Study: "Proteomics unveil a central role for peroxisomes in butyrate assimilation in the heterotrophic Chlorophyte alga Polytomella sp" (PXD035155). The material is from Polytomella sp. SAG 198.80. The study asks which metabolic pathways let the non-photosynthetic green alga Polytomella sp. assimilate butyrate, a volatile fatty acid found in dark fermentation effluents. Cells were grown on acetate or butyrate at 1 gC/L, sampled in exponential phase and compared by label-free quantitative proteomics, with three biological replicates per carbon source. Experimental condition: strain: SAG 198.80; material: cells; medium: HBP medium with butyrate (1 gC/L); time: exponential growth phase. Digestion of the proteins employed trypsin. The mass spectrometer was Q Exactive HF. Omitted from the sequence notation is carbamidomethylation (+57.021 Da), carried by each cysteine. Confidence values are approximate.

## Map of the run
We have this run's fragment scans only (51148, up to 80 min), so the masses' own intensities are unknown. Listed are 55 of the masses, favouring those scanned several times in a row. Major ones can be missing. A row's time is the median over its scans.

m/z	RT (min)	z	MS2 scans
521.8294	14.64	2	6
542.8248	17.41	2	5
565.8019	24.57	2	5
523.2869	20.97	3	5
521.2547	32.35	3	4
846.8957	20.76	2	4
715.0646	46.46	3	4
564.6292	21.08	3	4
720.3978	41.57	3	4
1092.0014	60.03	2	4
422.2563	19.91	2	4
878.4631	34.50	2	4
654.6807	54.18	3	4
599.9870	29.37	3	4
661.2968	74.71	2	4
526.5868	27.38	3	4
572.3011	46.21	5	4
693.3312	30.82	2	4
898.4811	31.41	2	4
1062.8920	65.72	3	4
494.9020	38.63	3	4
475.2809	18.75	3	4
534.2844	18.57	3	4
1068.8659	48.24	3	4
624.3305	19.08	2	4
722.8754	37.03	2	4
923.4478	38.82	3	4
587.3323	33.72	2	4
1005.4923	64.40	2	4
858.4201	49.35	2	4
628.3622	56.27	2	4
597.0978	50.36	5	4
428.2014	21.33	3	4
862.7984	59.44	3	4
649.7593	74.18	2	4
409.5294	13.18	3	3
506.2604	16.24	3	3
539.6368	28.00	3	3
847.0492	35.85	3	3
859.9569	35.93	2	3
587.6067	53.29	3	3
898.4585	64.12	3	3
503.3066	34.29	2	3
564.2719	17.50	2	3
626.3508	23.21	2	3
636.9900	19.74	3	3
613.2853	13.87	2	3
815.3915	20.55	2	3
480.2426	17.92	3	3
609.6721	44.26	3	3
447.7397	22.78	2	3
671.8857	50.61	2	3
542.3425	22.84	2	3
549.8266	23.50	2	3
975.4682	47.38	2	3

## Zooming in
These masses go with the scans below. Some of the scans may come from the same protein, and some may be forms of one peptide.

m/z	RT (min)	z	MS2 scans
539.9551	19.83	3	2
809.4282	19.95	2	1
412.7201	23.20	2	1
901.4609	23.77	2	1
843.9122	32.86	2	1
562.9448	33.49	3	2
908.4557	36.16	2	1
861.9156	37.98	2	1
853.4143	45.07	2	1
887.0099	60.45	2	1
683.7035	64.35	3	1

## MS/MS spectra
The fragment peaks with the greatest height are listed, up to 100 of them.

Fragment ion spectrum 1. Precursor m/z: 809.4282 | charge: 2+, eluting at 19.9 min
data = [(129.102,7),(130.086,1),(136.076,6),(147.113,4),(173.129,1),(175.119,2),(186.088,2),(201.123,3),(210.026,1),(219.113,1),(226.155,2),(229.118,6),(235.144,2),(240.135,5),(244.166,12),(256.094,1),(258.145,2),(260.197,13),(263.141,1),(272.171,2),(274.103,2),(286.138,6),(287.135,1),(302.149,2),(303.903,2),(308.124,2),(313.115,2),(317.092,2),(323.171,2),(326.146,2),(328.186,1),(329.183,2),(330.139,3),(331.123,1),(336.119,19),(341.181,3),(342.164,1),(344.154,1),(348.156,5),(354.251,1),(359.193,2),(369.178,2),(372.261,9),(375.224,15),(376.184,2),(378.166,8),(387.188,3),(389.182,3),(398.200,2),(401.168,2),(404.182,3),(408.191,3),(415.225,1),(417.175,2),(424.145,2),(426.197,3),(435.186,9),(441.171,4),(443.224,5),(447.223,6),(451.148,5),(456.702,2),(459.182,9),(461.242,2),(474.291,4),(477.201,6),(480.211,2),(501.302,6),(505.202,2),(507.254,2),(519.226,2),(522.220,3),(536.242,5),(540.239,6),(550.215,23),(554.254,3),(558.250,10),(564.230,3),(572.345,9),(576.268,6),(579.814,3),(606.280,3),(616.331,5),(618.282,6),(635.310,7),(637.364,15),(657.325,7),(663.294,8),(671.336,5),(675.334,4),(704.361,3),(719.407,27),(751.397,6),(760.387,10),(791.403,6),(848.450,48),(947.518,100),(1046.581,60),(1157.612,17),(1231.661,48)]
Leading candidate: IDGTGQVVEFAEKPK
Est. probability: 0.99
Also possible: none close
From: glucose-1-phosphate adenylyltransferase (PPAR00522_LOCUS19356, A0A7S0VIV1, Polytomella parva)
Fragment annotation:
mz,ion
129.102,y(1)-H2O
130.086,y(1)-NH3
147.113,y(1)
186.088,int GQ
201.123,a(2)
219.113,int FA
226.155,y(2)-H2O
229.118,b(2)
244.166,y(2)
256.094,int DGT-H2O
258.145,a(3)
274.103,int DGT
286.138,b(3)
287.135,int TGQ
328.186,int VVE
329.183,int AEK
331.123,int DGTG
344.154,int GTGQ
348.156,int EFA
354.251,y(3)-H2O
359.193,a(4)
369.178,b(4)-H2O
372.261,y(3)
376.184,int VEF
387.188,b(4)
426.197,b(5)-H2O
447.223,int VEFA
501.302,y(4)
554.254,b(6)-H2O
572.345,y(5)
616.331,y(11)^2
671.336,b(7)
719.407,y(6)
848.450,y(7)
947.518,y(8)
1046.581,y(9)
1157.612,y(10)-NH3
1231.661,y(11)

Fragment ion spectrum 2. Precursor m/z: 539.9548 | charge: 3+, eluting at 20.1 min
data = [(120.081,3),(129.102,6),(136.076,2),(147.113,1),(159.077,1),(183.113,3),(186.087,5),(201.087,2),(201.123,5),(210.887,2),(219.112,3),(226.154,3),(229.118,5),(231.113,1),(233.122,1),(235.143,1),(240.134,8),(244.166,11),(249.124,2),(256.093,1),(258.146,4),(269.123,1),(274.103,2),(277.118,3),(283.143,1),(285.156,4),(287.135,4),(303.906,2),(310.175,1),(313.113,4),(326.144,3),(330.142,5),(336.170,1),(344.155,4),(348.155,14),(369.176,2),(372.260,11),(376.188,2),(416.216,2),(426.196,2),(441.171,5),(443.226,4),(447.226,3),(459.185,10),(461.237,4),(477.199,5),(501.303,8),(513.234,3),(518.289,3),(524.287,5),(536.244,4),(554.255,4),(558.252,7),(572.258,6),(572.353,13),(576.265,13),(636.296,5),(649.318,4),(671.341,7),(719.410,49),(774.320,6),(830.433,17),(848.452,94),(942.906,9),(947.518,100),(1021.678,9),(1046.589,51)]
The same neutral mass as scan 1, at another charge and at about the same time. Recurring here: that scan's y(1), y(2), y(3), y(4), y(6), y(7), y(8) and y(9).
Leading candidate: IDGTGQVVEFAEKPK
Est. probability: 0.99
Also possible: none close
From: glucose-1-phosphate adenylyltransferase (PPAR00522_LOCUS19356, A0A7S0VIV1, Polytomella parva)
Fragment annotation:
mz,ion
120.081,imm. F
129.102,y(1)-H2O
147.113,y(1)
159.077,int GT
186.087,int GQ
201.087,int AE
201.123,a(2)
219.112,int FA
226.154,y(2)-H2O
229.118,b(2)
244.166,y(2)
249.124,int EF-CO
256.093,int DGT-H2O
258.146,a(3)
269.123,int TGQ-H2O
274.103,int DGT
277.118,int EF
285.156,int GQV
287.135,int TGQ
330.142,int EFA-H2O
344.155,int GTGQ
348.155,int EFA
369.176,b(4)-H2O
372.260,y(3)
376.188,int VEF
416.216,y(7)-NH3^2
426.196,b(5)-H2O
447.226,int VEFA
477.199,int EFAE
501.303,y(4)
554.255,b(6)-H2O
671.341,b(7)
719.410,y(6)
830.433,y(7)-H2O
848.452,y(7)
947.518,y(8)
1046.589,y(9)

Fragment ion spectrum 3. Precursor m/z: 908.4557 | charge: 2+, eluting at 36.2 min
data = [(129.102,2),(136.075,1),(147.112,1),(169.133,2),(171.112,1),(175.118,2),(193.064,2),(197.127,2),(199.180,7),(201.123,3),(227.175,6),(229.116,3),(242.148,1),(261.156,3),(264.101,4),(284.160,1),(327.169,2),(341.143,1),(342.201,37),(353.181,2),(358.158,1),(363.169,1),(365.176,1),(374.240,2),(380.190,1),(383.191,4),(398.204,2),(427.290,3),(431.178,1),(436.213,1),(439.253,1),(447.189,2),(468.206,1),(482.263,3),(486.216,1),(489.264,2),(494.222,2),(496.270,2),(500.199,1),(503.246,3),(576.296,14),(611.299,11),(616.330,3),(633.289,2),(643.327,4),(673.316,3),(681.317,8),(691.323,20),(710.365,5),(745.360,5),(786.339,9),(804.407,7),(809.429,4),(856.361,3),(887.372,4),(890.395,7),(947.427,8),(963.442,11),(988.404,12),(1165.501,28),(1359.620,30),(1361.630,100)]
Leading candidate: LIDIPVSNCLN(deam)SDINK
Est. probability: 0.98
Also possible: none close
From: glucose-1-phosphate adenylyltransferase (PPAR00522_LOCUS19356, A0A7S0VIV1, Polytomella parva)
Fragment annotation:
mz,ion
129.102,y(1)-H2O
147.112,y(1)
169.133,int PV-CO
197.127,int PV
199.180,a(2)
201.123,int ID-CO
227.175,b(2)
229.116,int ID
261.156,y(2)
284.160,int PVS
342.201,b(3)
374.240,y(3)
398.204,int PVSN
431.178,int LN(deam)SD
439.253,int IDIP
489.264,y(4)
576.296,y(5)
673.316,y(6)-H2O
681.317,y(12)^2
691.323,y(6)
804.407,y(7)
1165.501,y(10)
1361.630,y(12)

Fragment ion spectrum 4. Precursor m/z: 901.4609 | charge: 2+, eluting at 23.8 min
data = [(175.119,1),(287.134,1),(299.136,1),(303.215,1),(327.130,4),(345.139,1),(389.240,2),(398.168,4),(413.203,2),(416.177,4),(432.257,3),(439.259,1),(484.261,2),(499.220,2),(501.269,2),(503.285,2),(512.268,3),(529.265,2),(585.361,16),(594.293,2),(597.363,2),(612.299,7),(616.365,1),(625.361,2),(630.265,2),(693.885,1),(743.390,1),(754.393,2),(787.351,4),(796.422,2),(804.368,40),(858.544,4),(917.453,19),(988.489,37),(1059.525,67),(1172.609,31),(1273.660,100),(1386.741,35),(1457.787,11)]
Leading candidate: ESGAAITIAALPCDEKR
Est. probability: 0.99
Also possible: none close
From: glucose-1-phosphate adenylyltransferase (PPAR00522_LOCUS19356, A0A7S0VIV1, Polytomella parva)
Fragment annotation:
mz,ion
175.119,y(1)
287.134,int SGAA
303.215,y(2)
327.130,b(4)-H2O
345.139,b(4)
398.168,b(5)-H2O
416.177,b(5)
432.257,y(3)
501.269,a(6)
529.265,b(6)
612.299,b(7)-H2O
743.390,b(8)
796.422,b(9)-H2O
804.368,y(6)
917.453,y(7)
988.489,y(8)
1059.525,y(9)
1172.609,y(10)
1273.660,y(11)
1386.741,y(12)
1457.787,y(13)

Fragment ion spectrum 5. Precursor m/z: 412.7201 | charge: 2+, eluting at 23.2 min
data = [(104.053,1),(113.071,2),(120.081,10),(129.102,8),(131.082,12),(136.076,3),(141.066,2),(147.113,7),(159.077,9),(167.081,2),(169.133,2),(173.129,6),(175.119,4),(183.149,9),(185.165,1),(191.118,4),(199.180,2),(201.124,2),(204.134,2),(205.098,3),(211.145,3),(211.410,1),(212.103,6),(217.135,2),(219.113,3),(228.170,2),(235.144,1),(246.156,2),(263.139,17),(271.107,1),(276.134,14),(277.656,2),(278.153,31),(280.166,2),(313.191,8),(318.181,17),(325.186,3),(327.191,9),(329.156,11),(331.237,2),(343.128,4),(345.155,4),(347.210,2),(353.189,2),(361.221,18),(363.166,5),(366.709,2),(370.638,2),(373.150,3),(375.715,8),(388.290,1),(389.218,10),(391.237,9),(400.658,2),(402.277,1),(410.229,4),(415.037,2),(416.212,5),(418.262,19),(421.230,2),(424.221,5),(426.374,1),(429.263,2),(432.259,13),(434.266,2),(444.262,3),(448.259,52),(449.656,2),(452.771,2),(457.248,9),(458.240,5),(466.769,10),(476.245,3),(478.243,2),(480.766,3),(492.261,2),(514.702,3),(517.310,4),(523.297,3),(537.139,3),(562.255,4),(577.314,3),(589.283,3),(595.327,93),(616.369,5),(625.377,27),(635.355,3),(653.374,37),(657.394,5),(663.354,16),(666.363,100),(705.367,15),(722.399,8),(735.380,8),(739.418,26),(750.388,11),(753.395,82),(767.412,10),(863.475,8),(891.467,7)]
Leading candidate: ASAFGLMK
Est. probability: 0.99
Also possible: none close
From: glucose-1-phosphate adenylyltransferase (PPAR00522_LOCUS19356, A0A7S0VIV1, Polytomella parva)
Fragment annotation:
mz,ion
104.053,imm. M
120.081,imm. F
129.102,y(1)-H2O
131.082,a(2)
141.066,b(2)-H2O
147.113,y(1)
159.077,b(2)
191.118,int AF-CO
205.098,int FG
212.103,b(3)-H2O
219.113,int AF
276.134,int AFG
278.153,y(2)
318.181,int FGL
363.166,int SAFG
389.218,int AFGL
391.237,y(3)
448.259,y(4)
595.327,y(5)
666.363,y(6)
735.380,y(7)-H2O
753.395,y(7)

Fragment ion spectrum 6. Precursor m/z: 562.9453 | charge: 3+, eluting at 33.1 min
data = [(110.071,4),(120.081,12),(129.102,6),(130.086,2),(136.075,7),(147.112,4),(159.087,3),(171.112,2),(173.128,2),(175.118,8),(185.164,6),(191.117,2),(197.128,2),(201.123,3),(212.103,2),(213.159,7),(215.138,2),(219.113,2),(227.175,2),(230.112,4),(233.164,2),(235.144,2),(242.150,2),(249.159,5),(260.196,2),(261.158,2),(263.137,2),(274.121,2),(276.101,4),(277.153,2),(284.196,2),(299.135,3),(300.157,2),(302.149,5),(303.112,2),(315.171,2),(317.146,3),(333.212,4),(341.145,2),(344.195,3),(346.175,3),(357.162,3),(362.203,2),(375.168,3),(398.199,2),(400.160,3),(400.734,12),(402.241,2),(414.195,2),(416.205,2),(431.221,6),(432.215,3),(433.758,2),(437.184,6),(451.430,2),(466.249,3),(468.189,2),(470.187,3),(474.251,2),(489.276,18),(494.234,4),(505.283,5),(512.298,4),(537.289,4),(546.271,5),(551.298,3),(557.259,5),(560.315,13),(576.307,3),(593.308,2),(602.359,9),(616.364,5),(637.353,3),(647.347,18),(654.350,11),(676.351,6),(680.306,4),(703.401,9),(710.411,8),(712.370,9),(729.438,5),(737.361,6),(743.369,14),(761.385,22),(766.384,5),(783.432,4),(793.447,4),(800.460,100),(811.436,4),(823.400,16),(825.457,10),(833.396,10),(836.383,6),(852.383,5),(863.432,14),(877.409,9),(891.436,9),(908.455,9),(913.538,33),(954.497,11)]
Leading candidate: IYCLTQFNSASLNR
Est. probability: 0.99
Also possible: none close
From: glucose-1-phosphate adenylyltransferase (PPAR00522_LOCUS19356, A0A7S0VIV1, Polytomella parva)
Fragment annotation:
mz,ion
120.081,imm. F
136.075,imm. Y
175.118,y(1)
249.159,a(2)
277.153,b(2)
315.171,y(6)-H2O^2
375.168,int CLT
402.241,y(3)
437.184,b(3)
489.276,y(4)
560.315,y(5)
647.347,y(6)
743.369,y(7)-H2O
761.385,y(7)
891.436,y(8)-NH3
908.455,y(8)

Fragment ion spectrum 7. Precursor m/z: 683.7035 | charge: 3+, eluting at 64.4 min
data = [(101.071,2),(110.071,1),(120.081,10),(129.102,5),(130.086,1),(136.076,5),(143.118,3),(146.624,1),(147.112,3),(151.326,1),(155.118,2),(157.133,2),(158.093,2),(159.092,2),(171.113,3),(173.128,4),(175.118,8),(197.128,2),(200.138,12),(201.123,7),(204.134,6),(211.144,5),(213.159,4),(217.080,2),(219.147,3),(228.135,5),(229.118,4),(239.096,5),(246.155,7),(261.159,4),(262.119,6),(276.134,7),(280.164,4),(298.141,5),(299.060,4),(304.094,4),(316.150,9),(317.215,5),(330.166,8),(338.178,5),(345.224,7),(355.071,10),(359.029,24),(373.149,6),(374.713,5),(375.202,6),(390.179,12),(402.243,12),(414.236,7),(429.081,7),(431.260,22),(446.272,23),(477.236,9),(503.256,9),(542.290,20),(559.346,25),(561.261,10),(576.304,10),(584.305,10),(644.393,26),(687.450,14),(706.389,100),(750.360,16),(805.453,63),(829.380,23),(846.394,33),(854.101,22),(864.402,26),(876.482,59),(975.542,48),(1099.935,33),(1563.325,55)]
Leading candidate: VTDLFNSSPIVAVFQNIGK
Est. probability: 0.99
Also possible: none close
From: Uncharacterized protein (PPAR00522_LOCUS13885, A0A6U0WEY4, Polytomella parva)
Fragment annotation:
mz,ion
101.071,imm. Q
120.081,imm. F
129.102,y(1)-H2O
130.086,y(1)-NH3
143.118,int VA-CO
147.112,y(1)
171.113,int VA
173.128,a(2)
200.138,int NI-CO
201.123,b(2)
204.134,y(2)
211.144,int PI
213.159,int IV
217.080,int TD
228.135,int NI
229.118,int DL
261.159,int LF
262.119,int FN
276.134,int FQ
280.164,y(5)^2
298.141,b(3)-H2O
316.150,b(3)
317.215,y(3)
330.166,int TDL
375.202,int LFN
390.179,int FQN
414.236,y(4)-NH3
431.260,y(4)
477.236,int TDLF
542.290,y(5)-NH3
576.304,b(5)
706.389,y(6)
805.453,y(7)
846.394,b(8)-H2O
864.402,b(8)
876.482,y(8)

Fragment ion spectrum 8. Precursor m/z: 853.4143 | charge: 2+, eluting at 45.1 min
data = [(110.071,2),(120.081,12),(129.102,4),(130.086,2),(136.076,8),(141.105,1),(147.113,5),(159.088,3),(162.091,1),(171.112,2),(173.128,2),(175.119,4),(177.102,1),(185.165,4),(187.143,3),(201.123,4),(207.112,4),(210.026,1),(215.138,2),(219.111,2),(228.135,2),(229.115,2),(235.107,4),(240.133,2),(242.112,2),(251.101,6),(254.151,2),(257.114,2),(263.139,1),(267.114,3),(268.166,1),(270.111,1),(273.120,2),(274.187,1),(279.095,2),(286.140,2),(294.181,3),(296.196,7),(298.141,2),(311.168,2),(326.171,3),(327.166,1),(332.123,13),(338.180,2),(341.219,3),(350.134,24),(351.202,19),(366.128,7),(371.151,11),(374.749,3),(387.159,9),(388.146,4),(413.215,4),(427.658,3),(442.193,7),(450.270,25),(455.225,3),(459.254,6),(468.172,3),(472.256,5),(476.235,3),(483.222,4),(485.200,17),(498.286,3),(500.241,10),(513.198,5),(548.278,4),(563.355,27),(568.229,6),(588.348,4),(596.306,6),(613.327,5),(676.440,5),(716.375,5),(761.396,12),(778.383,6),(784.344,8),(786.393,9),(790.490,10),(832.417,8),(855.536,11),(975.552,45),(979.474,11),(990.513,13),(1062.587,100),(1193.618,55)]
Leading candidate: FSDYMSGQNILVGFK
Est. probability: 0.99
Also possible: none close
From: Uncharacterized protein (PPAR00522_LOCUS13885, A0A6U0WEY4, Polytomella parva)
Fragment annotation:
mz,ion
120.081,imm. F
129.102,y(1)-H2O
130.086,y(1)-NH3
136.076,imm. Y
147.113,y(1)
207.112,a(2)
228.135,int NI
235.107,b(2)
251.101,int DY-CO
273.120,int SGQ
279.095,int DY
294.181,y(2)
332.123,b(3)-H2O
341.219,int NIL
350.134,b(3)
351.202,y(3)
366.128,int SDY
387.159,int SGQN
413.215,int GQNI
450.270,y(4)
485.200,a(4)
513.198,b(4)
563.355,y(5)
676.440,y(6)
975.552,y(9)
1062.587,y(10)

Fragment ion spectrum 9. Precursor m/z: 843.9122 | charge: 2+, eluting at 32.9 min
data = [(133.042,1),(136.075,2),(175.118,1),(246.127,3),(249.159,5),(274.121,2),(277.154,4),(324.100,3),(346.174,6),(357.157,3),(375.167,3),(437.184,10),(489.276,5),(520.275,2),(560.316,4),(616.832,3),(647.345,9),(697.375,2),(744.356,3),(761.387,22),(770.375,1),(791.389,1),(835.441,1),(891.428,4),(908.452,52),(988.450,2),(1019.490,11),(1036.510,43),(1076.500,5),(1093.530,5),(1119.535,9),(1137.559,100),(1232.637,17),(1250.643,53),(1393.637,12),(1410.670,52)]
Same neutral mass as scan 6, in a different charge state and at about the same time. Shared peaks include that scan's b(2), b(3), y(1), y(4), y(5), y(6), y(7) and y(8).
Leading candidate: IYCLTQFNSASLNR
Est. probability: 0.99
Also possible: none close
From: glucose-1-phosphate adenylyltransferase (PPAR00522_LOCUS19356, A0A7S0VIV1, Polytomella parva)
Fragment annotation:
mz,ion
133.042,imm. C(cam)
136.075,imm. Y
175.118,y(1)
246.127,int CL-CO
249.159,a(2)
274.121,int CL
277.154,b(2)
324.100,int YC
357.157,int CLT-H2O
375.167,int CLT
437.184,b(3)
489.276,y(4)
560.316,y(5)
647.345,y(6)
744.356,y(7)-NH3
761.387,y(7)
891.428,y(8)-NH3
908.452,y(8)
1019.490,y(9)-NH3
1036.510,y(9)
1137.559,y(10)
1232.637,y(11)-H2O
1250.643,y(11)
1393.637,y(12)-NH3
1410.670,y(12)

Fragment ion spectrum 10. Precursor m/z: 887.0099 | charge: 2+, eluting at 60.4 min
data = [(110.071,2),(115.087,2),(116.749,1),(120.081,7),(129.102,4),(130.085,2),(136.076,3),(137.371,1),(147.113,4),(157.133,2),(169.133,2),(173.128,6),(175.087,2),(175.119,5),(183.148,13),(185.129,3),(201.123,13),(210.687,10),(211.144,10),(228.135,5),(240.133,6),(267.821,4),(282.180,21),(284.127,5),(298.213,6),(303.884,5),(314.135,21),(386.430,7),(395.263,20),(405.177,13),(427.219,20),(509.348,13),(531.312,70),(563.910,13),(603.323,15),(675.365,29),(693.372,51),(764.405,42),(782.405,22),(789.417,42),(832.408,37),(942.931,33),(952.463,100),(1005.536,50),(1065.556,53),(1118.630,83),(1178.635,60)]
Leading candidate: SLLPIALLYNGSPLSSK
Est. probability: 0.99
Also possible: none close
From: Uncharacterized protein (PPAR00522_LOCUS13885, A0A6U0WEY4, Polytomella parva)
Fragment annotation:
mz,ion
129.102,y(1)-H2O
130.085,y(1)-NH3
136.076,imm. Y
147.113,y(1)
157.133,int IA-CO
173.128,a(2)
183.148,int LP-CO
185.129,int IA
201.123,b(2)
211.144,int LP
282.180,int PIA
298.213,int IAL
395.263,int LPIA
531.312,y(5)
675.365,y(7)
952.463,y(9)
1065.556,y(10)
1178.635,y(11)

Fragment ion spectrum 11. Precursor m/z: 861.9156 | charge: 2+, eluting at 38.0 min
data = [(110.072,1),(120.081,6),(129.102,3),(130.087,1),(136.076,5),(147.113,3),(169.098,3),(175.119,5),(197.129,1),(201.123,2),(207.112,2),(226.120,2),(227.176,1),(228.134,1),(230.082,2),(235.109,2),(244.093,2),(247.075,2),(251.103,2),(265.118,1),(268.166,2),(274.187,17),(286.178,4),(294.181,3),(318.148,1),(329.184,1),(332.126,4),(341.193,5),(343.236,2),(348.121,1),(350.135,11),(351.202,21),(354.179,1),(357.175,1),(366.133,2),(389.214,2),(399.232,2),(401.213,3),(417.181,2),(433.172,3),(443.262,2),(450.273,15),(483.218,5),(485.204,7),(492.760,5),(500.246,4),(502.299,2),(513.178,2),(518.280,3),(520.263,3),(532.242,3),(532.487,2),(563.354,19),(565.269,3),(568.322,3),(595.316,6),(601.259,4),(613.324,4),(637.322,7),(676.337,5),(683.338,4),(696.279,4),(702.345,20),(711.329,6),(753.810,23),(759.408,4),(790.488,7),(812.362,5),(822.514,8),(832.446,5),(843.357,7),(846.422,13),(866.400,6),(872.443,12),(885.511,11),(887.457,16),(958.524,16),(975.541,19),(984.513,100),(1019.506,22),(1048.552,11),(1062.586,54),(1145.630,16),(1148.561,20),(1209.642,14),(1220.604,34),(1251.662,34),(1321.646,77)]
Leading candidate: FSDYM(ox)SGQNILVGFK at M+1
Est. probability: 0.99
Also possible: none close
From: Uncharacterized protein (PPAR00522_LOCUS13885, A0A6U0WEY4, Polytomella parva)
Fragment annotation:
mz,ion
120.081,imm. F
129.102,y(1)-H2O
130.087,y(1)-NH3
136.076,imm. Y
147.113,y(1)
207.112,a(2)
235.109,b(2)
294.181,y(2)
332.126,b(3)-H2O
348.121,int SDY-H2O
350.135,b(3)
351.202,y(3)
366.133,int SDY
450.273,y(4)
563.354,y(5)
790.488,y(7)
958.524,y(9)-NH3
1062.586,y(10)
1145.630,y(11)-CH4SO
1209.642,y(11)

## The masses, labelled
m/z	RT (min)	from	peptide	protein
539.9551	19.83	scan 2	IDGTGQVVEFAEKPK	glucose-1-phosphate adenylyltransferase (A0A7S0VIV1)
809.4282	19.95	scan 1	IDGTGQVVEFAEKPK	glucose-1-phosphate adenylyltransferase (A0A7S0VIV1)
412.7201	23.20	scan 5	ASAFGLMK	glucose-1-phosphate adenylyltransferase (A0A7S0VIV1)
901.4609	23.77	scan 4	ESGAAITIAALPCDEKR	glucose-1-phosphate adenylyltransferase (A0A7S0VIV1)
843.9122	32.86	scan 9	IYCLTQFNSASLNR	glucose-1-phosphate adenylyltransferase (A0A7S0VIV1)
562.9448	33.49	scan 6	IYCLTQFNSASLNR	glucose-1-phosphate adenylyltransferase (A0A7S0VIV1)
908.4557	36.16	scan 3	LIDIPVSNCLN(deam)SDINK	glucose-1-phosphate adenylyltransferase (A0A7S0VIV1)
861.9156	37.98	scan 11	FSDYM(ox)SGQNILVGFK at M+1	Uncharacterized protein (A0A6U0WEY4)
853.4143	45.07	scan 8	FSDYMSGQNILVGFK	Uncharacterized protein (A0A6U0WEY4)
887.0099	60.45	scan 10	SLLPIALLYNGSPLSSK	Uncharacterized protein (A0A6U0WEY4)
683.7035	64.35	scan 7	VTDLFNSSPIVAVFQNIGK	Uncharacterized protein (A0A6U0WEY4)

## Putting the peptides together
- Scans 1, 2, 3, 4, 5, 6 and 9: 5 peptides of glucose-1-phosphate adenylyltransferase (PPAR00522_LOCUS19356, A0A7S0VIV1, Polytomella parva). These scans cover residues 112-141 and 226-265 of its 268 residues.
- Scans 7, 8, 10 and 11: 3 peptides of Uncharacterized protein (PPAR00522_LOCUS13885, A0A6U0WEY4, Polytomella parva). These scans cover residues 19-37, 80-94 and 153-169 of its 235 residues.